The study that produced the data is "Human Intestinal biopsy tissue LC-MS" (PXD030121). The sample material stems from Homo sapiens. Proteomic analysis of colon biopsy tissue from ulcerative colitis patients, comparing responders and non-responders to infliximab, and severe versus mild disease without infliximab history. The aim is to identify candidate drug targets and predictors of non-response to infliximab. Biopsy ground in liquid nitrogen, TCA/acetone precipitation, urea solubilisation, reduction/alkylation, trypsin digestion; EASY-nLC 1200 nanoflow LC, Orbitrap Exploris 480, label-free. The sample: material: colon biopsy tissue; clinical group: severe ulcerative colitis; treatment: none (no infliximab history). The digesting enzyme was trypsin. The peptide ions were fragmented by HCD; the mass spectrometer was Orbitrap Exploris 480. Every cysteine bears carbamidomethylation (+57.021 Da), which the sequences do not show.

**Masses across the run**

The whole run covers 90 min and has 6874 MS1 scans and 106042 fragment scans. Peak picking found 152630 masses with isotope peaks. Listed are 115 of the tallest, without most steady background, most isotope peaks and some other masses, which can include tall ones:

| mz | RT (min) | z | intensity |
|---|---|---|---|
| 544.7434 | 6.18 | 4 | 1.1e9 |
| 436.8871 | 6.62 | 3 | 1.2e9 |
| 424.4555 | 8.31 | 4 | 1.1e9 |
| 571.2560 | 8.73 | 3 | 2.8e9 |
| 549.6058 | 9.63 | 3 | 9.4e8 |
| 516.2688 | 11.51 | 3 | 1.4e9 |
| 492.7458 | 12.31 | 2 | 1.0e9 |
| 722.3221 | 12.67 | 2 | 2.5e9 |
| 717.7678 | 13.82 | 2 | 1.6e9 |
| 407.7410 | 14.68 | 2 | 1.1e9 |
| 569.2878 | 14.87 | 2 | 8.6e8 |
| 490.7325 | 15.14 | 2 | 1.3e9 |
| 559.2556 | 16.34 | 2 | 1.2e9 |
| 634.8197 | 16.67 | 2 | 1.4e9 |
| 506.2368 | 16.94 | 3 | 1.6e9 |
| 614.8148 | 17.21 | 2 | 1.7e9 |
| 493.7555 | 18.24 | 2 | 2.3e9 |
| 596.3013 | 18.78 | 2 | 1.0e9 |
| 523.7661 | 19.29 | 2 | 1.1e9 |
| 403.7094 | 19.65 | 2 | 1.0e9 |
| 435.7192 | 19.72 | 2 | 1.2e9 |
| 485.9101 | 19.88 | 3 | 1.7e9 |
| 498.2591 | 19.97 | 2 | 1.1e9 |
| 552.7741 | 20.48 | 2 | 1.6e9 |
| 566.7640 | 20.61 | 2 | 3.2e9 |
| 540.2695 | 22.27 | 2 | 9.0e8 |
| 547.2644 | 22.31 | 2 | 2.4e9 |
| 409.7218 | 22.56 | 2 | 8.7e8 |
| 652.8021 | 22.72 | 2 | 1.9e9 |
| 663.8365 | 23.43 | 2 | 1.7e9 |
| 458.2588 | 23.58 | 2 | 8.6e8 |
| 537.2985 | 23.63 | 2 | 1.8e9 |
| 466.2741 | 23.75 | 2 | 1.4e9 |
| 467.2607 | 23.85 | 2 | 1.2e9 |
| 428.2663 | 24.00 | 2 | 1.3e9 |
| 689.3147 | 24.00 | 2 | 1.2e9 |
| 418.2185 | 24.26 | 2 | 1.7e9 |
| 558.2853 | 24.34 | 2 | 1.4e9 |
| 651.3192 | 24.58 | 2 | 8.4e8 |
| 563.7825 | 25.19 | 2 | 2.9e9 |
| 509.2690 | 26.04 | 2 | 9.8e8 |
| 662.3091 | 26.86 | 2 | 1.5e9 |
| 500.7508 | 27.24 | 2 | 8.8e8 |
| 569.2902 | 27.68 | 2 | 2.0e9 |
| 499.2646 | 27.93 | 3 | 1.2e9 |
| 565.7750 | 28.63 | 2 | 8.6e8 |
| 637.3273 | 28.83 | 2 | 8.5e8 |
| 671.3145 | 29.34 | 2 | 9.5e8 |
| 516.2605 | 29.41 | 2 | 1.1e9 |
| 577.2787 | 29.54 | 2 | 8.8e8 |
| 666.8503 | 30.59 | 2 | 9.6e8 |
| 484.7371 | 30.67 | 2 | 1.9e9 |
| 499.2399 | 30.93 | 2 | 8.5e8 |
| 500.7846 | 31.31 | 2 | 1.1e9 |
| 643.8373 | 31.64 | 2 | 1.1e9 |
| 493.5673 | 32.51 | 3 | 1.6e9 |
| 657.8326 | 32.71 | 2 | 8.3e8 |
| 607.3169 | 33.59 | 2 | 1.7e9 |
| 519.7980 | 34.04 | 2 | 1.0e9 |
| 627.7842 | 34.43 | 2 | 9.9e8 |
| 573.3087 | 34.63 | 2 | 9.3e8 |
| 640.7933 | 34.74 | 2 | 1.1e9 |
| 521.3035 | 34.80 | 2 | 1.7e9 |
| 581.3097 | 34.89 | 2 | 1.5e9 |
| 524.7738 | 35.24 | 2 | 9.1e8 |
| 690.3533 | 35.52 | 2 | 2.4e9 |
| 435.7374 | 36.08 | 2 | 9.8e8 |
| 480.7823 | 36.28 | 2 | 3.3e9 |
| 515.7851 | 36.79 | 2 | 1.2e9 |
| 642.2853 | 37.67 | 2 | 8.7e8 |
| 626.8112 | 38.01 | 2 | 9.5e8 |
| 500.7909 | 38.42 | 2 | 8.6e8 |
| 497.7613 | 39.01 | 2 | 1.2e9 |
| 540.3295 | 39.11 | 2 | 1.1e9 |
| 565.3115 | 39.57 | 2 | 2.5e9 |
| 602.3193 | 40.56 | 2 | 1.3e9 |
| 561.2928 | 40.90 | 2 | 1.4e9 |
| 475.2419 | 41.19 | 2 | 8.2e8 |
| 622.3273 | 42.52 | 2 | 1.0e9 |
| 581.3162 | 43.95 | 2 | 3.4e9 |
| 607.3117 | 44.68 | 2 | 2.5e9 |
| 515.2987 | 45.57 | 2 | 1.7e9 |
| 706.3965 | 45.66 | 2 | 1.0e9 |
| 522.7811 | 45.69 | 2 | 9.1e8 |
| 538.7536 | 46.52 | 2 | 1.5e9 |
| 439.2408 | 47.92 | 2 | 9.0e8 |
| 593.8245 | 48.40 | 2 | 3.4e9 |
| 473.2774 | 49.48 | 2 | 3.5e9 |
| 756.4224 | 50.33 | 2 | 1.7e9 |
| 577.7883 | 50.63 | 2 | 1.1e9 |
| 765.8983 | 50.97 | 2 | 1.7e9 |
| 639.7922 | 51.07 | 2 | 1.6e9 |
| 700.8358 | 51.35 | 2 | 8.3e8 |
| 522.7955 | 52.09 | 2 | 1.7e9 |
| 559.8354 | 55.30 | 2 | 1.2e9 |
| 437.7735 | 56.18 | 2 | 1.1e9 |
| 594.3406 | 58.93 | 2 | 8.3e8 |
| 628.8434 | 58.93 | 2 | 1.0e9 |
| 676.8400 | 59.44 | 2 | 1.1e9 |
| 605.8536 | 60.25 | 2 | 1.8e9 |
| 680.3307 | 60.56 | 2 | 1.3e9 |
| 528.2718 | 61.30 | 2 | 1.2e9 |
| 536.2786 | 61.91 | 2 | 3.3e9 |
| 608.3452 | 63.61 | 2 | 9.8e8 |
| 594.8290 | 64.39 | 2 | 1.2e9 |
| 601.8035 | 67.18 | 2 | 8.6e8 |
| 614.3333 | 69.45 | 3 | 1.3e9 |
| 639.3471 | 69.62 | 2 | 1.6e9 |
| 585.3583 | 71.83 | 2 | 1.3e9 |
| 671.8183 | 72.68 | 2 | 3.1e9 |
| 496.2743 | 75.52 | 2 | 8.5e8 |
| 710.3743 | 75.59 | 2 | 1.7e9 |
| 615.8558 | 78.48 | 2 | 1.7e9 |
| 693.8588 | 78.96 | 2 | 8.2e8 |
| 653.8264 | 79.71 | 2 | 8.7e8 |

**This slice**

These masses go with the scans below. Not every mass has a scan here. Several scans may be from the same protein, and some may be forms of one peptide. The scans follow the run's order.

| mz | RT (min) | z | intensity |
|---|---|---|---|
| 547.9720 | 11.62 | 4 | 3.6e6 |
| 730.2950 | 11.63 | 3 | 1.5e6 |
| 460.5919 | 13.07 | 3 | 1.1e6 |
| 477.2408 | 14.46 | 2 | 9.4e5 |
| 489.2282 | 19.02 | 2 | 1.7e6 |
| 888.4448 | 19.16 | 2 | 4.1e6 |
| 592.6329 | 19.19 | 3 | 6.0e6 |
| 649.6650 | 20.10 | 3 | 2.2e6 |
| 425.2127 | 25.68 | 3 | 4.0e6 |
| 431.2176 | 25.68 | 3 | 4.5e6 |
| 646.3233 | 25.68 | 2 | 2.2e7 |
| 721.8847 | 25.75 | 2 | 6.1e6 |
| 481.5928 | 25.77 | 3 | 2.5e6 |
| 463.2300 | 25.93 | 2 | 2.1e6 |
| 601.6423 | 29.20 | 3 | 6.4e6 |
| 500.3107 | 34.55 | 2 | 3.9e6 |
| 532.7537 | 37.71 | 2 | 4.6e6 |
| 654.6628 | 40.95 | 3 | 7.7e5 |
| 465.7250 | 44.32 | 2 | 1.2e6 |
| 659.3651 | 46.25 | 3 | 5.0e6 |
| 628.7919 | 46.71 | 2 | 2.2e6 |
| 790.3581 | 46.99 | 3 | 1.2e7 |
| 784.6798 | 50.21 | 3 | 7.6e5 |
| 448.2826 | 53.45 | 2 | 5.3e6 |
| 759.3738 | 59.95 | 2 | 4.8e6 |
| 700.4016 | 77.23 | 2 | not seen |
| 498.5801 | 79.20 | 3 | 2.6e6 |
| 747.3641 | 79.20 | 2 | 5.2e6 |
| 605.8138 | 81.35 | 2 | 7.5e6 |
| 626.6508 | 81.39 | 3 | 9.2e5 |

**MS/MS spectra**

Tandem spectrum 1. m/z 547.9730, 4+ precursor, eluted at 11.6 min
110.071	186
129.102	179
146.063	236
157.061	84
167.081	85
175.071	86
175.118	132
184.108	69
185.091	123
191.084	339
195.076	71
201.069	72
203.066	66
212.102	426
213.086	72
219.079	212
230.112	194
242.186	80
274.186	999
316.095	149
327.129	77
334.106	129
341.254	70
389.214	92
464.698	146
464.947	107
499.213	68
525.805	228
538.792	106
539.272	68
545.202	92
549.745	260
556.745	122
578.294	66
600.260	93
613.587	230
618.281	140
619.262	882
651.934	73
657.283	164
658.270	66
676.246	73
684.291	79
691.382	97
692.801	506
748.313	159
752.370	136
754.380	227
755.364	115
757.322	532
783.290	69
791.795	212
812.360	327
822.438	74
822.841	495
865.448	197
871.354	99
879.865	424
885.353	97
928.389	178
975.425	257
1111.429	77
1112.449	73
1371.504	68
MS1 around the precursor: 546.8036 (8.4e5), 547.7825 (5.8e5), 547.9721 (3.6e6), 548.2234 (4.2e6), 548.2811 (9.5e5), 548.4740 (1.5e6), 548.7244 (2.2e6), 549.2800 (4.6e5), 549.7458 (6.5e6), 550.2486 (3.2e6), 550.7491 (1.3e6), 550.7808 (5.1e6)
Best match: MSDPNMEANSHYGHNDDVR
P(correct): 0.99
From: Platelet endothelial cell adhesion molecule (PECAM1, P16284)
Annotation: 110.071 = immonium H, 175.071 = SD-CO internal, 175.118 = y1, 184.108 = PN-CO internal, 185.091 = DP-CO internal, 191.084 = a2, 201.069 = b2-H2O, 203.066 = SD internal, 212.102 = PN internal, 213.086 = DP internal, 219.079 = b2, 274.186 = y2, 316.095 = b3-H2O, 327.129 = DPN internal, 334.106 = b3, 389.214 = y3, 464.698 = y16++++, 464.947 = y16++++ iso1, 545.202 = b5, 556.745 = y9++, 600.260 = y10++, 618.281 = y5, 619.262 = y16+++, 657.283 = y11++, 676.246 = b6, 684.291 = y12-NH3++, 692.801 = y12++, 748.313 = y13-H2O++, 757.322 = y13++, 812.360 = y7, 822.841 = y14++, 871.354 = y15-NH3++, 879.865 = y15++, 928.389 = y16++, 975.425 = y8

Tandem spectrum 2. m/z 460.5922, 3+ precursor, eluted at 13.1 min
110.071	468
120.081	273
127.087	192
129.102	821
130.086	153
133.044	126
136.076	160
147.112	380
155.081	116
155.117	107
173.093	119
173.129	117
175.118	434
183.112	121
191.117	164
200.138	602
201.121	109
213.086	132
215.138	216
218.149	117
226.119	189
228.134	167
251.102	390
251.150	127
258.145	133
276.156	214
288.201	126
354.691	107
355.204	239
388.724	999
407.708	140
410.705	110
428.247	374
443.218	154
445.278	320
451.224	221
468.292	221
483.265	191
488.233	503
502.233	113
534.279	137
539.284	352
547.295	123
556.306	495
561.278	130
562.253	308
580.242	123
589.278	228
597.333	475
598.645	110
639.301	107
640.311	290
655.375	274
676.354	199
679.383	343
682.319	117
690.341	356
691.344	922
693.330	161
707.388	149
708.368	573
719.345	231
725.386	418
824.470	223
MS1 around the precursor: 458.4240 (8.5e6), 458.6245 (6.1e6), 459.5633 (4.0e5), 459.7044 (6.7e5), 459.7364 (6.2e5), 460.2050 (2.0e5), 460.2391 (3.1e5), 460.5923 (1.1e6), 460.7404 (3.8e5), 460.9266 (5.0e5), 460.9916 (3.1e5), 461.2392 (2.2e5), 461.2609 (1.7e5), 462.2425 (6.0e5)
Best match: KLDAQVQELHAK
P(correct): 0.99
From: Myosin-10 (MYH10, P35580)
Annotation: 110.071 = immonium H, 129.102 = y1-H2O, 130.086 = y1-NH3, 147.112 = y1, 200.138 = y2-H2O, 201.121 = y2-NH3, 218.149 = y2, 354.691 = y6-NH3++, 355.204 = y3, 428.247 = b4, 451.224 = ELHA internal, 468.292 = y4, 539.284 = b5-NH3, 556.306 = b5, 561.278 = y10-NH3++, 597.333 = y5, 655.375 = b6, 707.388 = y6-H2O, 708.368 = y6-NH3, 725.386 = y6, 824.470 = y7

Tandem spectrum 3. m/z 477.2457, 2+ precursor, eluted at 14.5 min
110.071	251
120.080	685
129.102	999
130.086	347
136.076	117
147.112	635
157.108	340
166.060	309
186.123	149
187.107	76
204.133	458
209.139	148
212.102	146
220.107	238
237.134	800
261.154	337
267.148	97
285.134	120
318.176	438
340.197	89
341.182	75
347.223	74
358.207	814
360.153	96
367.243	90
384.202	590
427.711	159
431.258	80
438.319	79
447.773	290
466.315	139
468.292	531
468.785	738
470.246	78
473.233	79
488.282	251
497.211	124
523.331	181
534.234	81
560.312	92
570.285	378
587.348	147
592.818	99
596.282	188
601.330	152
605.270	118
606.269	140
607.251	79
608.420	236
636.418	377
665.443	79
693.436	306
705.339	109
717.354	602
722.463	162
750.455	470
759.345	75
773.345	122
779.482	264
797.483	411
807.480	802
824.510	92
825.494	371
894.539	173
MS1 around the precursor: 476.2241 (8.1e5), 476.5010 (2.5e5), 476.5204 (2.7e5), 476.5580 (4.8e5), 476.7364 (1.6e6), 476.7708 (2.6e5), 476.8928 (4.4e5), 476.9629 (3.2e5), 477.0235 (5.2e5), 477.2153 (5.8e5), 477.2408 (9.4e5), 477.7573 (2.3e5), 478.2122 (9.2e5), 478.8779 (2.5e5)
Best match: VHFPDPNK
P(correct): 0.99
From: NEDD8-conjugating enzyme UBE2F (UBE2F, Q969M7)
Annotation: 110.071 = immonium H, 120.080 = immonium F, 129.102 = y1-H2O, 130.086 = y1-NH3, 147.112 = y1, 209.139 = a2, 237.134 = b2, 261.154 = y2, 340.197 = y3-H2O, 341.182 = y3-NH3, 358.207 = y3, 360.153 = FPD internal, 384.202 = b3, 427.711 = y7++, 473.233 = y4, 497.211 = HFPD internal, 570.285 = y5, 596.282 = b5, 717.354 = y6
Further peaks fit a co-eluting peptide: RPIVGLGGGK, charge 2, m/z 477.30; its peaks: 204.133 = y2, 318.176 = y4, 367.243 = b3, 431.258 = y5, 466.315 = b4, 488.282 = y6, 523.331 = b5, 587.348 = y7, 636.418 = b6, 693.436 = b7, 750.455 = b8, 797.483 = y9, 807.480 = b9

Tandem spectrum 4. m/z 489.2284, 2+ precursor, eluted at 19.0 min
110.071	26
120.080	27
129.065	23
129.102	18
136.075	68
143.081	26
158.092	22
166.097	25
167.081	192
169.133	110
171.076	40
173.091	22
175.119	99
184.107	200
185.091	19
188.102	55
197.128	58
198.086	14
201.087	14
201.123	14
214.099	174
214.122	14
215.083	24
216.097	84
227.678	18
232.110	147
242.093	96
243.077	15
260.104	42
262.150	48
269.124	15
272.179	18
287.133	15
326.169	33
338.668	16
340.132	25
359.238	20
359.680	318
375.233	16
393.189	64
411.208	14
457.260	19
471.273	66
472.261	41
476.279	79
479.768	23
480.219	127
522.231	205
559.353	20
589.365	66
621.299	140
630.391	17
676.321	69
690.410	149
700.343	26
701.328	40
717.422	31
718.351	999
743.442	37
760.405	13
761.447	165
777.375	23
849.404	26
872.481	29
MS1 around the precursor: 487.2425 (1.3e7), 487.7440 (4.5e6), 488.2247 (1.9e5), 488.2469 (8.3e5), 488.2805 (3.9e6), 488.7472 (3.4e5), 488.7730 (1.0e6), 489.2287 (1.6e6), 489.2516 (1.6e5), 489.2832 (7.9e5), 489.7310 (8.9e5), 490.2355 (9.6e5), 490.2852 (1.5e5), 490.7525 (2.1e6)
Best match: QMPVEMSR
P(correct): 0.99
From: Platelet endothelial cell adhesion molecule (PECAM1, P16284)
Annotation: 158.092 = y1-NH3, 169.133 = PV-CO internal, 175.119 = y1, 197.128 = PV internal, 232.110 = a2, 242.093 = b2-H2O, 243.077 = b2-NH3, 260.104 = b2, 262.150 = y2, 326.169 = PVE internal, 340.132 = b3-NH3, 359.680 = y6++, 393.189 = y3, 480.219 = p-H2O++, 522.231 = y4, 621.299 = y5, 700.343 = y6-H2O, 701.328 = y6-NH3, 718.351 = y6

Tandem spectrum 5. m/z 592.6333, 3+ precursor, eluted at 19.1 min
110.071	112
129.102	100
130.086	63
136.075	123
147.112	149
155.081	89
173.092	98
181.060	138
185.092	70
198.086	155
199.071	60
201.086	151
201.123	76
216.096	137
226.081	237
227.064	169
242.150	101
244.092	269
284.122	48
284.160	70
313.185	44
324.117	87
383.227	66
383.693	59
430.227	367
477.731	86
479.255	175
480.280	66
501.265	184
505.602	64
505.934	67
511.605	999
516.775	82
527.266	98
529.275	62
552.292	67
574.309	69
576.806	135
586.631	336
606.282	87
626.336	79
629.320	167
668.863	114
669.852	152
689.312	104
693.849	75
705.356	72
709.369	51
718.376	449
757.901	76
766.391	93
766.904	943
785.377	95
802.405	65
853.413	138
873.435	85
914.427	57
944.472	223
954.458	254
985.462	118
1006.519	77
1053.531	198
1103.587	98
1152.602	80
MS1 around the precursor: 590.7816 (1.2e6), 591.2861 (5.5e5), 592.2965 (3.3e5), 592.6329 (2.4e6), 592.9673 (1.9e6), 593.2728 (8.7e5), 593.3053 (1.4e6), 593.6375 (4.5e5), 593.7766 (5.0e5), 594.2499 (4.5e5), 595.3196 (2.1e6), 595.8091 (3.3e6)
Best match: QDPPSVVVTSHQAPGEK
P(correct): 0.99
From: Zinc-alpha-2-glycoprotein (AZGP1, P25311)
Annotation: 110.071 = immonium H, 129.102 = y1-H2O, 130.086 = y1-NH3, 147.112 = y1, 155.081 = PG internal, 185.092 = PS internal, 201.123 = VT internal, 216.096 = a2, 226.081 = b2-H2O, 227.064 = b2-NH3, 244.092 = b2, 284.122 = PGE internal, 284.160 = PSV internal, 324.117 = b3-NH3, 383.227 = PSVV internal, 383.693 = y7++, 430.227 = y4, 477.731 = y9++, 479.255 = y14+++, 480.280 = PPSVV internal, 501.265 = y5, 511.605 = y15+++, 527.266 = y10++, 576.806 = y11++, 586.631 = p-H2O+++, 606.282 = b6-H2O, 626.336 = y12++, 629.320 = y6, 669.852 = y13++, 705.356 = b7-H2O, 709.369 = y14-H2O++, 718.376 = y14++, 757.901 = y15-H2O++, 766.904 = y15++, 853.413 = y8, 954.458 = y9, 1053.531 = y10, 1152.602 = y11

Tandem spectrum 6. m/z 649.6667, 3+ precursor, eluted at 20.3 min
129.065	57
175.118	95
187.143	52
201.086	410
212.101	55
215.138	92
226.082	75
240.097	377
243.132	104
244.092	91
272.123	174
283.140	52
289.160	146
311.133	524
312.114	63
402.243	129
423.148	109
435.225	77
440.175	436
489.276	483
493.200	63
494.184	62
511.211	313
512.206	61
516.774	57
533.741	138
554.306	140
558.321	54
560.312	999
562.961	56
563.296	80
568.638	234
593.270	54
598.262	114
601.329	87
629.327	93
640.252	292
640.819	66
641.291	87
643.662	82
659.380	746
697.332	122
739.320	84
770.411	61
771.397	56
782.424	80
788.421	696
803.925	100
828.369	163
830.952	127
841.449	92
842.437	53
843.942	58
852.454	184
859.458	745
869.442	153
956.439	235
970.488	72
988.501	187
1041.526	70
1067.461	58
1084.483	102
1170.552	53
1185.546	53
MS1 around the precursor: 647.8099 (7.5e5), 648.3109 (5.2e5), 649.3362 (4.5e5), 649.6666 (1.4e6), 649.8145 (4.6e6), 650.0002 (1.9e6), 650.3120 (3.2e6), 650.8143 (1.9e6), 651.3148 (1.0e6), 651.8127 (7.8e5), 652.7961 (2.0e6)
Best match: QDPPSVVVTSHQAPGEK[Carbamyl]K
P(correct): 0.25
Other possibilities: QDPPSVVVTSHQAPGEKK[Carbamyl] (confidence 0.15); none of these (confidence 0.60)
From: Zinc-alpha-2-glycoprotein (AZGP1, P25311), if the peptide is right
Annotation (first sequence): 226.082 = b2-H2O, 244.092 = b2, 568.638 = y16+++, 601.329 = y5, 643.662 = p-H2O+++, 803.925 = y15++, 843.942 = y16-NH3++, 852.454 = y16++

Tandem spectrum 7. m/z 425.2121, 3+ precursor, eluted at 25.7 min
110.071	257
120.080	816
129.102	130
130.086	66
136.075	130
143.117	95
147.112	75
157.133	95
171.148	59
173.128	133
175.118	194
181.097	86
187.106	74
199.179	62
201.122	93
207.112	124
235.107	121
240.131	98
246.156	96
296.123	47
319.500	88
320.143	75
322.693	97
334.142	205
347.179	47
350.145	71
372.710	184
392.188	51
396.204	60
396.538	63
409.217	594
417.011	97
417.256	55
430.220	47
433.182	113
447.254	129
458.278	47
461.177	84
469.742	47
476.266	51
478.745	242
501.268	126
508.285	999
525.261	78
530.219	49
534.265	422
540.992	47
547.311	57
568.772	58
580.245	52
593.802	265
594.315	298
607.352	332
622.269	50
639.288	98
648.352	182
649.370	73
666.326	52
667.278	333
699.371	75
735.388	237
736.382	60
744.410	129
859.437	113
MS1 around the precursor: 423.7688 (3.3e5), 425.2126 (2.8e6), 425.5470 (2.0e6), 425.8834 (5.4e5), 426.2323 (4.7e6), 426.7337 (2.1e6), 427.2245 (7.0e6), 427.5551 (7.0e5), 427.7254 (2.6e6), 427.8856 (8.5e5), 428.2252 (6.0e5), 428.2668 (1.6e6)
Best match: SFT[Dehydrated]PDHVVYAR
P(correct): 0.85
Other possibilities: none of these (confidence 0.15)
From: Caveolae-associated protein 1 (CAVIN1, Q6NZI2)
Annotation: 110.071 = immonium H, 120.080 = immonium F, 136.075 = immonium Y, 175.118 = y1, 181.097 = T[Dehydrated]P internal, 207.112 = a2, 235.107 = b2, 246.156 = y2, 296.123 = T[Dehydrated]PD internal, 319.500 = y8+++, 334.142 = b6++, 347.179 = y9+++, 350.145 = PDH internal, 372.710 = y6++, 392.188 = y3-NH3, 396.204 = y10+++, 396.538 = y10+++ iso1, 409.217 = y3, 430.220 = y7++, 433.182 = T[Dehydrated]PDH internal, 469.742 = y8-H2O++, 478.745 = y8++, 508.285 = y4, 530.219 = b5, 593.802 = y10++, 607.352 = y5, 639.288 = a6, 667.278 = b6, 744.410 = y6, 859.437 = y7

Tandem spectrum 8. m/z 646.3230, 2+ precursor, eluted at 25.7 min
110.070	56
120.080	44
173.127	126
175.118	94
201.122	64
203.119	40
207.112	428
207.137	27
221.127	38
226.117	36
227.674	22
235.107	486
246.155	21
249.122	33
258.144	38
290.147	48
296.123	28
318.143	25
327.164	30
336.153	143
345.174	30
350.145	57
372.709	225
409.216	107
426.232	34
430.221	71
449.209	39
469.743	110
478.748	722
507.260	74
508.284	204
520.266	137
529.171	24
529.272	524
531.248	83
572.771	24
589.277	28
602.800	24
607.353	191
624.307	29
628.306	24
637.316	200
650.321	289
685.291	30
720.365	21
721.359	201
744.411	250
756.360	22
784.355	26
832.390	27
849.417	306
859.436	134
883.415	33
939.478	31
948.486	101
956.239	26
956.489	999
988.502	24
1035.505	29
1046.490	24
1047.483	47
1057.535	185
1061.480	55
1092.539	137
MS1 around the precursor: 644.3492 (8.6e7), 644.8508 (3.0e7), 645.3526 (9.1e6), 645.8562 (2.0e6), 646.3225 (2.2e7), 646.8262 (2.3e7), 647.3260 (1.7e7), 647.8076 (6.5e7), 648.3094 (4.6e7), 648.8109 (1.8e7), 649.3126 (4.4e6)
Against scan 7, the neutral mass is about 18.02 Da heavier. Shared peaks include that scan's y3, y4, y5, y6, y6++, y7, y7++ and y8++. Moved by the same mass, divided by the ion's charge: scan 7's b6 to 685.291, y10++ to 602.800.
Best match: SFTPDHVVYAR
P(correct): 0.99
From: Caveolae-associated protein 1 (CAVIN1, Q6NZI2)
Annotation: 110.070 = immonium H, 120.080 = immonium F, 175.118 = y1, 207.112 = a2, 221.127 = FT-CO internal, 235.107 = b2, 246.155 = y2, 249.122 = FT internal, 318.143 = b3-H2O, 336.153 = b3, 350.145 = PDH internal, 372.709 = y6++, 409.216 = y3, 430.221 = y7++, 449.209 = PDHV internal, 469.743 = y8-H2O++, 478.748 = y8++, 508.284 = y4, 520.266 = y9-H2O++, 529.272 = y9++, 602.800 = y10++, 607.353 = y5, 637.316 = p-H2O++, 685.291 = b6, 744.411 = y6, 756.360 = a7, 784.355 = b7, 859.436 = y7, 956.489 = y8, 1046.490 = b9, 1057.535 = y9

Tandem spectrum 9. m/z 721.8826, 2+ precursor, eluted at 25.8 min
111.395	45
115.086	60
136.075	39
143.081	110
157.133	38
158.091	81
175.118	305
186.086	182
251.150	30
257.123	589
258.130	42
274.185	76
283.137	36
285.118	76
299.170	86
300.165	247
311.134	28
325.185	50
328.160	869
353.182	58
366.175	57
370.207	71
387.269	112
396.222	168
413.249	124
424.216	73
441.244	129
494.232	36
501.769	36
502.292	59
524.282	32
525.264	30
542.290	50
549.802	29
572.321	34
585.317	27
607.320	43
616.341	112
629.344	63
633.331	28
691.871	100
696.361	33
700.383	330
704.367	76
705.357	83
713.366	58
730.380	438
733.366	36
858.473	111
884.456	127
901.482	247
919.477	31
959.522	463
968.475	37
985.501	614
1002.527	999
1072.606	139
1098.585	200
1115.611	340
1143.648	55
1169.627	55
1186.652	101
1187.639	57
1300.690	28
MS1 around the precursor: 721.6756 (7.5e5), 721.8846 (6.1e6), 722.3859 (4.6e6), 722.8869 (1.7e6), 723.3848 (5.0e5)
Best match: AANAITK[Carbamyl]NNDLVR
P(correct): 0.90
From: Tropomodulin-3 (TMOD3, Q9NYL9)
Annotation: 115.086 = a2, 143.081 = b2, 158.091 = y1-NH3, 175.118 = y1, 186.086 = AN internal, 257.123 = b3, 274.185 = y2, 299.170 = NAI internal, 300.165 = a4, 311.134 = b4-NH3, 328.160 = b4, 370.207 = ANAI internal, 387.269 = y3, 413.249 = a5, 424.216 = b5-NH3, 441.244 = b5, 501.769 = y8++, 502.292 = y4, 524.282 = b6-H2O, 525.264 = b6-NH3, 542.290 = b6, 585.317 = y10-NH3++, 616.341 = y5, 696.361 = b7-NH3, 713.366 = p-NH3++, 730.380 = y6, 884.456 = y7-NH3, 901.482 = y7, 985.501 = y8-NH3, 1002.527 = y8, 1098.585 = y9-NH3, 1115.611 = y9, 1169.627 = y10-NH3, 1186.652 = y10, 1300.690 = y11

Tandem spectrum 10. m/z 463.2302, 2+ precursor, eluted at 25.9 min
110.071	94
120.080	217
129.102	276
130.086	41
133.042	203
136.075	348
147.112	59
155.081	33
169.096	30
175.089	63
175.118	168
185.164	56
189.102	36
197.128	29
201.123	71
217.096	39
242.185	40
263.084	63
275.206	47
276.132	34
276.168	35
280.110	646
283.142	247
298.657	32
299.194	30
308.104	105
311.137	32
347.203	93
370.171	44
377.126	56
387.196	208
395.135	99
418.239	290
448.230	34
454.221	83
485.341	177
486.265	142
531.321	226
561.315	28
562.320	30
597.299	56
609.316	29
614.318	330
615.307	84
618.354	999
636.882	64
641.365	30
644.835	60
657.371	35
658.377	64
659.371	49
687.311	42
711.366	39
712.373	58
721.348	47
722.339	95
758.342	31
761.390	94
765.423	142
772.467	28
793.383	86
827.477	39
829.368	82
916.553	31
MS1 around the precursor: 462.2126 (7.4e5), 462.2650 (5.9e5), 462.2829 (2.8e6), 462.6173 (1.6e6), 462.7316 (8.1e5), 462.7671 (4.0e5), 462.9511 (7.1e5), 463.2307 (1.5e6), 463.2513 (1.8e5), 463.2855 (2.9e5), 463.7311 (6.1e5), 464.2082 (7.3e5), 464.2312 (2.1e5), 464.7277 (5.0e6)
Best match: CFSLAATR
P(correct): 0.99
From: Tropomodulin-3 (TMOD3, Q9NYL9)
Annotation: 120.080 = immonium F, 133.042 = a1, 175.118 = y1, 201.123 = SL internal, 276.168 = y2, 280.110 = a2, 308.104 = b2, 347.203 = y3, 377.126 = b3-H2O, 395.135 = b3, 418.239 = y4, 454.221 = p-H2O++, 531.321 = y5, 618.354 = y6, 765.423 = y7

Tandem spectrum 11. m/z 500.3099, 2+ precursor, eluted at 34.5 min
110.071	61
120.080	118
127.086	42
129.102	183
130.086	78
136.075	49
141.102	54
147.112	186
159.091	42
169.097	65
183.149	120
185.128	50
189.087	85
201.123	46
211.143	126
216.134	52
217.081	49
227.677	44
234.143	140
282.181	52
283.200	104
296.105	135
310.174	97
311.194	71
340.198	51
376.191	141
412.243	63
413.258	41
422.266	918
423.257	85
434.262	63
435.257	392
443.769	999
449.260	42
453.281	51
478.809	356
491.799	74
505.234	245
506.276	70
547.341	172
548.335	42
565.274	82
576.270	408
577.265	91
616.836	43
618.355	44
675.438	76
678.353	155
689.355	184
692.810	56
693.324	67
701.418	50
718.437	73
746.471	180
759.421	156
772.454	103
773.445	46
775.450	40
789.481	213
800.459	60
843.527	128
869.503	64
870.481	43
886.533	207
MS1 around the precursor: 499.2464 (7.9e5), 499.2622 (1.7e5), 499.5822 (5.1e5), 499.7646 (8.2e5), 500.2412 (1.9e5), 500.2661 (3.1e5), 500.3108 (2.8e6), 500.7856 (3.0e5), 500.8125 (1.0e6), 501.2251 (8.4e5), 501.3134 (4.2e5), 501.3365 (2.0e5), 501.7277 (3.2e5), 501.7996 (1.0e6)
Best match: LPAK[Carbamyl]LSISK
P(correct): 0.90
From: Caveolae-associated protein 1 (CAVIN1, Q6NZI2)
Annotation: 129.102 = y1-H2O, 130.086 = y1-NH3, 147.112 = y1, 183.149 = a2, 211.143 = b2, 216.134 = y2-H2O, 234.143 = y2, 282.181 = b3, 340.198 = PAK[Carbamyl] internal, 434.262 = y4, 435.257 = y8-NH3++, 443.769 = y8++, 453.281 = b4, 491.799 = p-NH3++, 547.341 = y5, 701.418 = y6-NH3, 718.437 = y6, 772.454 = y7-NH3, 789.481 = y7, 869.503 = y8-NH3, 886.533 = y8

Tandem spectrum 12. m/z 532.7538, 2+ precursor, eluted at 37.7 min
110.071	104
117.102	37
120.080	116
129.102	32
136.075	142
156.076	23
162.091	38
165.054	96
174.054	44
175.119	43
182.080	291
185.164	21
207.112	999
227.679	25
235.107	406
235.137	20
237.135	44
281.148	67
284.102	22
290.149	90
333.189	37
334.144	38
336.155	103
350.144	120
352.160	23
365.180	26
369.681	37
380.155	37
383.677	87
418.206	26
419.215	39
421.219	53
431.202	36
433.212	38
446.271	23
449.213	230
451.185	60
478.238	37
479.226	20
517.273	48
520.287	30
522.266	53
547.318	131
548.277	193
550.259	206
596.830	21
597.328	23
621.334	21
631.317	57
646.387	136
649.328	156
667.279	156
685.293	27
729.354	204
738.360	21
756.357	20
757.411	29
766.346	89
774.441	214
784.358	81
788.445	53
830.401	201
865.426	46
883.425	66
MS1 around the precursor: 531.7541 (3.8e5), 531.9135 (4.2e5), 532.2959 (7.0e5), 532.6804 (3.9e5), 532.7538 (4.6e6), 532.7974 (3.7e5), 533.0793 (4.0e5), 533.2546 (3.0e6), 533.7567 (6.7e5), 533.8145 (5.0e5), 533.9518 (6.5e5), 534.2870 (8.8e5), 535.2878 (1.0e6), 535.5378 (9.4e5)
Relative to scan 8, the neutral mass is about 227.14 Da lighter. The peaks in common include scan 8's b2, b3, b6 and b7. Moved by the same mass, divided by the ion's charge: that scan's y3 to 182.080 (y1 here), y4 to 281.148 (y2 here), y6 to 517.273 (y4 here), y8 to 729.354 (y6 here), y8++ to 365.180 (y6++ here).
Best match: SFTPDHVVY
P(correct): 0.99
From: Caveolae-associated protein 1 (CAVIN1, Q6NZI2)
Annotation: 110.071 = immonium H, 120.080 = immonium F, 136.075 = immonium Y, 182.080 = y1, 207.112 = a2, 235.107 = b2, 237.135 = HV internal, 281.148 = y2, 334.144 = b6-H2O++, 336.155 = b3, 350.144 = PDH internal, 352.160 = DHV internal, 365.180 = y6++, 383.677 = b7-H2O++, 433.212 = b4, 449.213 = PDHV internal, 517.273 = y4, 548.277 = PDHVV internal, 667.279 = b6-H2O, 685.293 = b6, 729.354 = y6, 766.346 = b7-H2O, 784.358 = b7, 830.401 = y7, 883.425 = b8

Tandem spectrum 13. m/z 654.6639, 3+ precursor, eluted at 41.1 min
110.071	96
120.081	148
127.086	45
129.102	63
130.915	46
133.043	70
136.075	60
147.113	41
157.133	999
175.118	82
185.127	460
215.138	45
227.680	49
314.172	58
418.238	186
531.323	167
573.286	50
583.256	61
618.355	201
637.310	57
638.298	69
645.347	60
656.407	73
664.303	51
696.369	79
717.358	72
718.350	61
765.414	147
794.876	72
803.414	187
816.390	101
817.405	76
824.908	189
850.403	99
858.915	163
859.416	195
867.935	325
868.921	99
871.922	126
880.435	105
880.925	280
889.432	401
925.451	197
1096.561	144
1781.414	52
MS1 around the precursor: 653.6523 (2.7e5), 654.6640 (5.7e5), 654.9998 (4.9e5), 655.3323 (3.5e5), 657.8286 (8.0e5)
Against scan 10, the neutral mass is about 1036.52 Da heavier. Recurring here: that scan's y1, y4, y5, y6 and y7.
Best match: ALETNTHVK[Carbamyl]CFSLAATR
P(correct): 0.90
From: Tropomodulin-3 (TMOD3, Q9NYL9)
Annotation: 110.071 = immonium H, 120.081 = immonium F, 133.043 = immonium C(cam), 157.133 = a2, 175.118 = y1, 185.127 = b2, 314.172 = b3, 418.238 = y4, 531.323 = y5, 618.355 = y6, 664.303 = b11-NH3++, 717.358 = y12++, 765.414 = y7, 816.390 = y14-NH3++, 824.908 = y14++, 880.435 = y15-H2O++, 880.925 = y15-NH3++, 889.432 = y15++, 925.451 = y8, 1096.561 = y9

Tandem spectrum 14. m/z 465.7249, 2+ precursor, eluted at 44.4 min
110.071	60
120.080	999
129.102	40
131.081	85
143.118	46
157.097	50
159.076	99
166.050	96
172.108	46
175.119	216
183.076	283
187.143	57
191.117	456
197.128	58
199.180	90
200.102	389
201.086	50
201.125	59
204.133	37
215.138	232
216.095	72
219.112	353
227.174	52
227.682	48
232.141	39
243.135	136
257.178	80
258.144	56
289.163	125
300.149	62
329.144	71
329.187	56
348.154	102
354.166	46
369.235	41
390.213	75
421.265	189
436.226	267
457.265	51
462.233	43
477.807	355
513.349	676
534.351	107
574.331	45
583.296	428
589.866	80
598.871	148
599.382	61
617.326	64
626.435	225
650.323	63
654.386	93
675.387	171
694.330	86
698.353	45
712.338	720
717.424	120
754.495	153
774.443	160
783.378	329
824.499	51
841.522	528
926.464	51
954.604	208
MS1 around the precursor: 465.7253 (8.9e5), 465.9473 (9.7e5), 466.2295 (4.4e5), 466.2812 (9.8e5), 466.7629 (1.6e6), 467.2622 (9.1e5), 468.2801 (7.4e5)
Best match: FAEFFGGR
P(correct): 0.99
From: DnaJ homolog subfamily B member 1 (DNAJB1, P25685)
Annotation: 120.080 = immonium F, 175.119 = y1, 191.117 = a2, 219.112 = b2, 232.141 = y2, 289.163 = y3, 348.154 = b3, 436.226 = y4, 583.296 = y5, 694.330 = y6-H2O, 712.338 = y6, 783.378 = y7

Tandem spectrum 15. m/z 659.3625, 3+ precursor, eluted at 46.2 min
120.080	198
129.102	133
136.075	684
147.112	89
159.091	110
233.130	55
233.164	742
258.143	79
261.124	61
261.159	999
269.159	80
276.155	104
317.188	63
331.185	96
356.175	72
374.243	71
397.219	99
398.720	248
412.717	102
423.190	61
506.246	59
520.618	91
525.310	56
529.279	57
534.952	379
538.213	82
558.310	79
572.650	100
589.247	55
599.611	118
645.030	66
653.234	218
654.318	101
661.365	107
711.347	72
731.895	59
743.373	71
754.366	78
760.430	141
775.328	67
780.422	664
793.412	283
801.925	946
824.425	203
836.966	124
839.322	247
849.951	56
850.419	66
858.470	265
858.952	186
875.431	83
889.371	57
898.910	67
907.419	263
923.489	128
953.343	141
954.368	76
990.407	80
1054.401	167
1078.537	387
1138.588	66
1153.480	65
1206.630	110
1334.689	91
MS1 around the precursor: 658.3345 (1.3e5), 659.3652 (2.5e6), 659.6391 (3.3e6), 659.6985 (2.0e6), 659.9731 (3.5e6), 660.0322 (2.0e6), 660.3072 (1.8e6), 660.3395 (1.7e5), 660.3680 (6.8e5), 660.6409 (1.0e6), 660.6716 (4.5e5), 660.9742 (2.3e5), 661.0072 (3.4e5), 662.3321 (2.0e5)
Best match: IFIPK[Carbamyl]QKPVQTFTEEK
P(correct): 0.75
Other possibilities: none of these (confidence 0.25)
From: Tropomodulin-3 (TMOD3, Q9NYL9), if the peptide is right
Annotation: 120.080 = immonium F, 129.102 = y1-H2O, 147.112 = y1, 233.164 = a2, 258.143 = y2-H2O, 261.159 = b2, 269.159 = PK[Carbamyl] internal, 276.155 = y2, 374.243 = b3, 397.219 = PK[Carbamyl]Q internal, 506.246 = y4, 525.310 = PK[Carbamyl]QK internal, 534.952 = y13+++, 572.650 = y14+++, 754.366 = y6, 793.412 = y13-NH3++, 801.925 = y13++, 849.951 = y14-NH3++, 858.470 = y14++, 923.489 = y15-NH3++, 1078.537 = y9, 1206.630 = y10, 1334.689 = y11

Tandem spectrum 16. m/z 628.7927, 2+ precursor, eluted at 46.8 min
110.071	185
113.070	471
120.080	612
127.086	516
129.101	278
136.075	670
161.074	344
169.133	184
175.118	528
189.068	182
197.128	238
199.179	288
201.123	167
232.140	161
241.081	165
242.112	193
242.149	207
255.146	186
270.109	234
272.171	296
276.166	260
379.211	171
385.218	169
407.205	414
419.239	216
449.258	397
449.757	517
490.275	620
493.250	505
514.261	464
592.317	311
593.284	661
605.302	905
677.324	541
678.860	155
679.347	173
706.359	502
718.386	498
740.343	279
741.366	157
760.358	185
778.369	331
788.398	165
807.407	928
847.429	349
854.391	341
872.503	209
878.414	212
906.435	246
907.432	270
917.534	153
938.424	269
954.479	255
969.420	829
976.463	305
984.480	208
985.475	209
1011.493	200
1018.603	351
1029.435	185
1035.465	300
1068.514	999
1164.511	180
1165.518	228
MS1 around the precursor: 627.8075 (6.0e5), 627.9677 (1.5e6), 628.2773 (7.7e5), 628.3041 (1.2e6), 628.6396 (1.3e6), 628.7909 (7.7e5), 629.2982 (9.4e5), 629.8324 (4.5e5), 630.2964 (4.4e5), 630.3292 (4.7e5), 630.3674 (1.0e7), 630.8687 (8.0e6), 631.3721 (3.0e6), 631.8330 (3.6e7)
Best match: GMGGFTNVNFGR
P(correct): 0.99
From: DnaJ homolog subfamily B member 1 (DNAJB1, P25685)
Annotation: 120.080 = immonium F, 161.074 = a2, 175.118 = y1, 189.068 = b2, 232.140 = y2, 379.211 = y3, 493.250 = y4, 592.317 = y5, 706.359 = y6, 807.407 = y7, 954.479 = y8, 1011.493 = y9, 1068.514 = y10

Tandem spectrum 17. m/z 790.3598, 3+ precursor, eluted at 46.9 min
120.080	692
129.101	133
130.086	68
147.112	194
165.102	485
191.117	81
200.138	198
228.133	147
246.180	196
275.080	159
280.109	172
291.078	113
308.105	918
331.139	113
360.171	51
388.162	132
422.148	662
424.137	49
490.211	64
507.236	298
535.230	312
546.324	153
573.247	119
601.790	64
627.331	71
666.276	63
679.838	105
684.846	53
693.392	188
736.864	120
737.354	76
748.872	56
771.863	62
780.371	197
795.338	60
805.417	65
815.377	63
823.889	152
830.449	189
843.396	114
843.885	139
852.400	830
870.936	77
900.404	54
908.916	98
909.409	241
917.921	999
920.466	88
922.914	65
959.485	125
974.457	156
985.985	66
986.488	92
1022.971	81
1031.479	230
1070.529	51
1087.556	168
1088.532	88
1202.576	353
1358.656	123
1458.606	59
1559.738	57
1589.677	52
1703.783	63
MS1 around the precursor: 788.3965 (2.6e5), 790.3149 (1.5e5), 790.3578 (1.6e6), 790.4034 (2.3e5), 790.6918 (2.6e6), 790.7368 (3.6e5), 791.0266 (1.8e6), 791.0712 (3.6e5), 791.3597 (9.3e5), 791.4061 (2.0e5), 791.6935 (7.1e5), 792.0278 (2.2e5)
Best match: FCNIMGSSNGVDQEHFSNVVK
P(correct): 0.99
From: Tropomodulin-3 (TMOD3, Q9NYL9)
Annotation: 120.080 = immonium F, 129.101 = y1-H2O, 130.086 = y1-NH3, 147.112 = y1, 200.138 = NI-CO internal, 228.133 = NI internal, 246.180 = y2, 275.080 = CN internal, 280.109 = a2, 308.105 = b2, 388.162 = CNI internal, 422.148 = b3, 507.236 = a4, 535.230 = b4, 546.324 = y5, 601.790 = y10++, 666.276 = b5, 679.838 = y12++, 693.392 = y6, 736.864 = y13++, 771.863 = y14-NH3++, 780.371 = y14++, 815.377 = y15-NH3++, 823.889 = y15++, 830.449 = y7, 843.396 = y16-H2O++, 843.885 = y16-NH3++, 852.400 = y16++, 908.916 = y17-H2O++, 909.409 = y17-NH3++, 917.921 = y17++, 959.485 = y8, 974.457 = y18++, 1022.971 = y19-NH3++, 1031.479 = y19++, 1070.529 = y9-NH3, 1087.556 = y9, 1202.576 = y10, 1358.656 = y12, 1559.738 = y14, 1703.783 = y16

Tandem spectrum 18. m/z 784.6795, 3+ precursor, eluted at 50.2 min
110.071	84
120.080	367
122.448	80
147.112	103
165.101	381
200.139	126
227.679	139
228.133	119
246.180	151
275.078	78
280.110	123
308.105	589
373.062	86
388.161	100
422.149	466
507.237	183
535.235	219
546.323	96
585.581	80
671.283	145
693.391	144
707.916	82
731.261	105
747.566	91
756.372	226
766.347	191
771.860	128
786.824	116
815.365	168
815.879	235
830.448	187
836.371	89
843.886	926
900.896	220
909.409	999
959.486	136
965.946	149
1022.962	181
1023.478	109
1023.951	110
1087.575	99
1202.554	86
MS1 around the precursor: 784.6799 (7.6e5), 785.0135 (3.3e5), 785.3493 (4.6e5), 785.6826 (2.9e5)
Best match: FCNIMGSSN[Ammonia-loss]GVDQEHFSNVVK
P(correct): 0.40
Other possibilities: FCNIMGSSNGVDQ[Ammonia-loss]EHFSNVVK (confidence 0.30); none of these (confidence 0.30)
From: Tropomodulin-3 (TMOD3, Q9NYL9), if the peptide is right
Annotation (first sequence): 110.071 = immonium H, 120.080 = immonium F, 147.112 = y1, 200.139 = NI-CO internal, 228.133 = NI internal, 246.180 = y2, 275.078 = CN internal, 280.110 = a2, 308.105 = b2, 388.161 = CNI internal, 422.149 = b3, 507.237 = a4, 535.235 = b4, 546.323 = y5, 693.391 = y6, 771.860 = y14++, 830.448 = y7, 843.886 = y16++, 900.896 = y17-NH3++, 909.409 = y17++, 959.486 = y8, 965.946 = y18++, 1022.962 = y19++

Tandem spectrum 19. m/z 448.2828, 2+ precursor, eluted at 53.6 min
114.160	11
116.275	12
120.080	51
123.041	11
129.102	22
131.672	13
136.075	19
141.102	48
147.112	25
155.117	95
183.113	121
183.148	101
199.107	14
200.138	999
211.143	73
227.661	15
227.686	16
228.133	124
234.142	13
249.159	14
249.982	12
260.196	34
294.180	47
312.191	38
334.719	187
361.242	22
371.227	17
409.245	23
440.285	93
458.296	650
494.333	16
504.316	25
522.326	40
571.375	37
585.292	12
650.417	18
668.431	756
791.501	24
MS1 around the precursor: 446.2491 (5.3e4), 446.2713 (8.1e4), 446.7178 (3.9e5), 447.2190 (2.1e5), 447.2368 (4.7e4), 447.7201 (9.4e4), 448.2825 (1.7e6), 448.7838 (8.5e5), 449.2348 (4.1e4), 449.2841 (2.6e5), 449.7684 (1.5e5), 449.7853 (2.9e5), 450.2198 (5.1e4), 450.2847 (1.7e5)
Best match: NIPIPTLK
P(correct): 0.99
From: Tropomodulin-3 (TMOD3, Q9NYL9) (or a close relative)
Annotation: 129.102 = y1-H2O, 147.112 = y1, 183.148 = IP-CO internal, 199.107 = PT internal, 200.138 = a2, 211.143 = IP internal, 228.133 = b2, 260.196 = y2, 294.180 = IPT-H2O internal, 312.191 = IPT internal, 334.719 = y6++, 361.242 = y3, 409.245 = PIPT internal, 440.285 = y4-H2O, 458.296 = y4, 522.326 = PIPTL internal, 571.375 = y5, 650.417 = y6-H2O, 668.431 = y6

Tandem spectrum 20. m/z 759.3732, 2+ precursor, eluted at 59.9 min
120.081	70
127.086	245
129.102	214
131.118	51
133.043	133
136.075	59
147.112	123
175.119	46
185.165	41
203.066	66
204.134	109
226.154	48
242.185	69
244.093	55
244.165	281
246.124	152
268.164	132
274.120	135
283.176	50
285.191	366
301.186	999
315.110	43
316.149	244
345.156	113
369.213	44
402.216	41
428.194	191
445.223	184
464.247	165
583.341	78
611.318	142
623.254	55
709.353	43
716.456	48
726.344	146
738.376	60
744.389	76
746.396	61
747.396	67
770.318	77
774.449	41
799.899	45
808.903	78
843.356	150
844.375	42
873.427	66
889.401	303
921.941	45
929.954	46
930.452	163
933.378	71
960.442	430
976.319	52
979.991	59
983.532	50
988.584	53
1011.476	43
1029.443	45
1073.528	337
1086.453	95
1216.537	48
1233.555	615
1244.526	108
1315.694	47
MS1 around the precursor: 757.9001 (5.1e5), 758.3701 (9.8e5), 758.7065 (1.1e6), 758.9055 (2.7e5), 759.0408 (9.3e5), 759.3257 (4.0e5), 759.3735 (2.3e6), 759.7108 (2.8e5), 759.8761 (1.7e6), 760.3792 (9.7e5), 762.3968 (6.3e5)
Best match: LK[Carbamyl]CLAYDFYPGK
P(correct): 0.90
From: Zinc-alpha-2-glycoprotein (AZGP1, P25311)
Annotation: 120.081 = immonium F, 129.102 = y1-H2O, 133.043 = immonium C(cam), 136.075 = immonium Y, 147.112 = y1, 204.134 = y2, 246.124 = CL-CO internal, 268.164 = b2-NH3, 274.120 = CL internal, 283.176 = y3-H2O, 285.191 = b2, 301.186 = y3, 345.156 = CLA internal, 428.194 = b3-NH3, 445.223 = b3, 464.247 = y4, 611.318 = y5, 726.344 = y6, 889.401 = y7, 960.442 = y8, 1073.528 = y9, 1216.537 = y10-NH3, 1233.555 = y10

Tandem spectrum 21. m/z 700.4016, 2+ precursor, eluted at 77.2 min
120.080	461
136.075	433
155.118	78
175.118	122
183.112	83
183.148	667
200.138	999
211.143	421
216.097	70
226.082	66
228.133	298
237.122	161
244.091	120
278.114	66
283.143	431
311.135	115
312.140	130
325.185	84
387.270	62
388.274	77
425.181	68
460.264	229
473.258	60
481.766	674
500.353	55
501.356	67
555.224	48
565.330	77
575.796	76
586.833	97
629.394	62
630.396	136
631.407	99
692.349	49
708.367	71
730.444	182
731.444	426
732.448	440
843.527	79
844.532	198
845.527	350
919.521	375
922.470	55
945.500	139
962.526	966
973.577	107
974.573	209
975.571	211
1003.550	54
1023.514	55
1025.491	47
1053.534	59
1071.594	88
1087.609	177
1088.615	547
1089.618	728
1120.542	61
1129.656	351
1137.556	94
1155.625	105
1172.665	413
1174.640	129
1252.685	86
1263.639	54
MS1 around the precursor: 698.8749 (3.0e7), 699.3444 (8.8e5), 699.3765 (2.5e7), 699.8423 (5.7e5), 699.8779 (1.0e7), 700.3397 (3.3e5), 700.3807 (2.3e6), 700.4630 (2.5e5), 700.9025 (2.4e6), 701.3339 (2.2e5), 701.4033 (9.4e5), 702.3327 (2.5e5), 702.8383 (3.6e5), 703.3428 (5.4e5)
Best match: no confident match

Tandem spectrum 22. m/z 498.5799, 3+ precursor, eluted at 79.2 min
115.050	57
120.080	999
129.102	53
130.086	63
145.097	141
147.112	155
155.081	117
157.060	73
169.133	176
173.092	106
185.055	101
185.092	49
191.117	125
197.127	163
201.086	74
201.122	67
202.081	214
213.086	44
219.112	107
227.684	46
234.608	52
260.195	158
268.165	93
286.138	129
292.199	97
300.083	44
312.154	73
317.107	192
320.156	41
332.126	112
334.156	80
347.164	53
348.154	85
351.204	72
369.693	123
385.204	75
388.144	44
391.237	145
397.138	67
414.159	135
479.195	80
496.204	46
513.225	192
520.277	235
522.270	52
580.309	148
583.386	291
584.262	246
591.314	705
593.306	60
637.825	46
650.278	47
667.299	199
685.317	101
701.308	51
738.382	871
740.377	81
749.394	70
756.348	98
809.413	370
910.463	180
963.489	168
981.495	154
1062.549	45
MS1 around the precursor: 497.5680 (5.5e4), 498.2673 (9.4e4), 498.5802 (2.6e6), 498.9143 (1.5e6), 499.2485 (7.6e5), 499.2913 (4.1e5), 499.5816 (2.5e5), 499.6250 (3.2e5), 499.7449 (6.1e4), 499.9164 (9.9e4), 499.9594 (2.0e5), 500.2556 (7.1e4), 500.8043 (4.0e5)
Best match: SNDPVATAFAEMLK
P(correct): 0.99
From: Tropomodulin-3 (TMOD3, Q9NYL9)
Annotation: 120.080 = immonium F, 129.102 = y1-H2O, 130.086 = y1-NH3, 145.097 = AT-CO internal, 147.112 = y1, 155.081 = AT-H2O internal, 169.133 = PV-CO internal, 173.092 = AT internal, 185.055 = b2-NH3, 185.092 = DP-CO internal, 191.117 = AF-CO internal, 197.127 = PV internal, 201.086 = AE internal, 202.081 = b2, 213.086 = DP internal, 219.112 = AF internal, 260.195 = y2, 268.165 = PVA internal, 300.083 = b3-NH3, 312.154 = DPV internal, 317.107 = b3, 320.156 = TAF internal, 332.126 = AEM internal, 348.154 = FAE internal, 369.693 = y6++, 391.237 = y3, 397.138 = b4-NH3, 414.159 = b4, 479.195 = FAEM internal, 496.204 = b5-NH3, 513.225 = b5, 520.277 = y4, 580.309 = y11-H2O++, 584.262 = b6, 591.314 = y5, 637.825 = y12-H2O++, 667.299 = b7-H2O, 685.317 = b7, 738.382 = y6, 756.348 = b8, 809.413 = y7, 910.463 = y8, 963.489 = y9-H2O, 981.495 = y9, 1062.549 = y10-H2O

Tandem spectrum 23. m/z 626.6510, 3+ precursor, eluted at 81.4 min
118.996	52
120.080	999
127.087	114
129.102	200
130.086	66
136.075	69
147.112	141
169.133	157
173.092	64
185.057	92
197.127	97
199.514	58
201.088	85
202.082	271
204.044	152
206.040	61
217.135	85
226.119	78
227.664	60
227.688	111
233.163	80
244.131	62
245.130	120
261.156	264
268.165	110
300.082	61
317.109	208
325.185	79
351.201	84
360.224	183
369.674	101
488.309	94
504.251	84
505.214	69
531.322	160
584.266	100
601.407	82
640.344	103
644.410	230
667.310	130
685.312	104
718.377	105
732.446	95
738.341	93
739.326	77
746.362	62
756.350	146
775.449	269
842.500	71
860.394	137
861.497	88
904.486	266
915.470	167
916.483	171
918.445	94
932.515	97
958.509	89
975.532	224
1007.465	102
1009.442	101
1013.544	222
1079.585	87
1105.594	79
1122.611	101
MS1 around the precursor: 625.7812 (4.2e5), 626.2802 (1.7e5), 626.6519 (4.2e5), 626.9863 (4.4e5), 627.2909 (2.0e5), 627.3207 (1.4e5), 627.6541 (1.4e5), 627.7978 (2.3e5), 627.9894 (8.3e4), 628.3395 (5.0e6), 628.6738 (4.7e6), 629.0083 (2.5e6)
Against scan 22, this peptide measures about 384.21 Da heavier. The peaks in common include that scan's b2, b3, b6, b7, b8 and y1. Shifted by that mass: scan 22's y2 to 644.410 (y5 here), y3 to 775.449 (y6 here), y4 to 904.486 (y7 here), y5 to 975.532 (y8 here), y6 to 1122.611 (y9 here).
Best match: SNDPVATAFAEMLK[Carbamyl]VNK
P(correct): 0.90
From: Tropomodulin-3 (TMOD3, Q9NYL9)
Annotation: 120.080 = immonium F, 129.102 = y1-H2O, 130.086 = y1-NH3, 147.112 = y1, 169.133 = PV-CO internal, 173.092 = AT internal, 185.057 = b2-NH3, 197.127 = PV internal, 201.088 = AE internal, 202.082 = b2, 217.135 = ML-CO internal, 244.131 = y2-NH3, 245.130 = ML internal, 261.156 = y2, 268.165 = PVA internal, 300.082 = b3-NH3, 317.109 = b3, 360.224 = y3, 531.322 = y4, 584.266 = b6, 644.410 = y5, 667.310 = b7-H2O, 685.312 = b7, 738.341 = b8-H2O, 739.326 = b8-NH3, 756.350 = b8, 775.449 = y6, 904.486 = y7, 958.509 = y8-NH3, 975.532 = y8, 1122.611 = y9

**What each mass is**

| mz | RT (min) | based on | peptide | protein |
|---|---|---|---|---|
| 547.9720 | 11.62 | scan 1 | MSDPNMEANSHYGHNDDVR | PECAM1 |
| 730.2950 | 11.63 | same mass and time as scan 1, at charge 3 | MSDPNMEANSHYGHNDDVR | PECAM1 |
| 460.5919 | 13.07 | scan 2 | KLDAQVQELHAK | MYH10 |
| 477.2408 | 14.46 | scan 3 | VHFPDPNK | UBE2F |
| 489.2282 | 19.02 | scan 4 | QMPVEMSR | PECAM1 |
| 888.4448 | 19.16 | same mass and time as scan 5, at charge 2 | QDPPSVVVTSHQAPGEK | AZGP1 |
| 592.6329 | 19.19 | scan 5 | QDPPSVVVTSHQAPGEK | AZGP1 |
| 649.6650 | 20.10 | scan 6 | QDPPSVVVTSHQAPGEK[Carbamyl]K (only a guess) | AZGP1, if the peptide is right |
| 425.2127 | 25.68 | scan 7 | SFT[Dehydrated]PDHVVYAR | CAVIN1 |
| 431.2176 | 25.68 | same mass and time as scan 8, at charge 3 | SFTPDHVVYAR | CAVIN1 |
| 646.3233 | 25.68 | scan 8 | SFTPDHVVYAR | CAVIN1 |
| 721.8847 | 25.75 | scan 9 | AANAITK[Carbamyl]NNDLVR | TMOD3 |
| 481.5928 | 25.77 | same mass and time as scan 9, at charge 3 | AANAITK[Carbamyl]NNDLVR | TMOD3 |
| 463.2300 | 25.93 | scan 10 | CFSLAATR | TMOD3 |
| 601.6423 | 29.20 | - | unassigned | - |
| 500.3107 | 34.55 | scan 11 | LPAK[Carbamyl]LSISK | CAVIN1 |
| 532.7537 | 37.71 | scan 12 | SFTPDHVVY | CAVIN1 |
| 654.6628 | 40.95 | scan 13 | ALETNTHVK[Carbamyl]CFSLAATR | TMOD3 |
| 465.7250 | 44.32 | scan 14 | FAEFFGGR | DNAJB1 |
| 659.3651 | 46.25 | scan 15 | IFIPK[Carbamyl]QKPVQTFTEEK (uncertain) | TMOD3, if the peptide is right |
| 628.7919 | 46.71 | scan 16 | GMGGFTNVNFGR | DNAJB1 |
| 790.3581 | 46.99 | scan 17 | FCNIMGSSNGVDQEHFSNVVK | TMOD3 |
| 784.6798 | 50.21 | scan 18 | FCNIMGSSN[Ammonia-loss]GVDQEHFSNVVK (only a guess) | TMOD3, if the peptide is right |
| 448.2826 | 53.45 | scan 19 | NIPIPTLK | TMOD3 (or a close relative) |
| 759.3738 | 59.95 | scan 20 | LK[Carbamyl]CLAYDFYPGK | AZGP1 |
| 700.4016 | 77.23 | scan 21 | unassigned | - |
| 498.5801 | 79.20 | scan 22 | SNDPVATAFAEMLK | TMOD3 |
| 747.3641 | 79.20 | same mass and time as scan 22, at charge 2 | SNDPVATAFAEMLK | TMOD3 |
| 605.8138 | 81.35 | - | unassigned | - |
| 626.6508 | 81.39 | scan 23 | SNDPVATAFAEMLK[Carbamyl]VNK | TMOD3 |

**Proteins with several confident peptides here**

- Scans 1 and 4: 2 peptides of Platelet endothelial cell adhesion molecule (PECAM1, P16284). These scans cover residues 632-639 and 652-670 of its 738 residues.
- Scans 5 and 20: 2 peptides of Zinc-alpha-2-glycoprotein (AZGP1, P25311). These scans cover residues 204-220 and 223-234 of its 298 residues. Scan 6 may belong here too.
- Scans 7, 8, 11 and 12: 3 peptides of Caveolae-associated protein 1 (CAVIN1, Q6NZI2). These scans cover residues 162-170 and 300-310 of its 390 residues.
- Scans 9, 10, 13, 17, 19, 22 and 23: 7 peptides of Tropomodulin-3 (TMOD3, Q9NYL9). These scans cover residues 149-169, 210-217, 222-255 and 331-343 of its 352 residues. 1 of the peptides could also come from a close relative. Scans 15 and 18 may belong here too.
- Scans 14 and 16: 2 peptides of DnaJ homolog subfamily B member 1 (DNAJB1, P25685). These scans cover residues 102-109 and 137-148 of its 340 residues.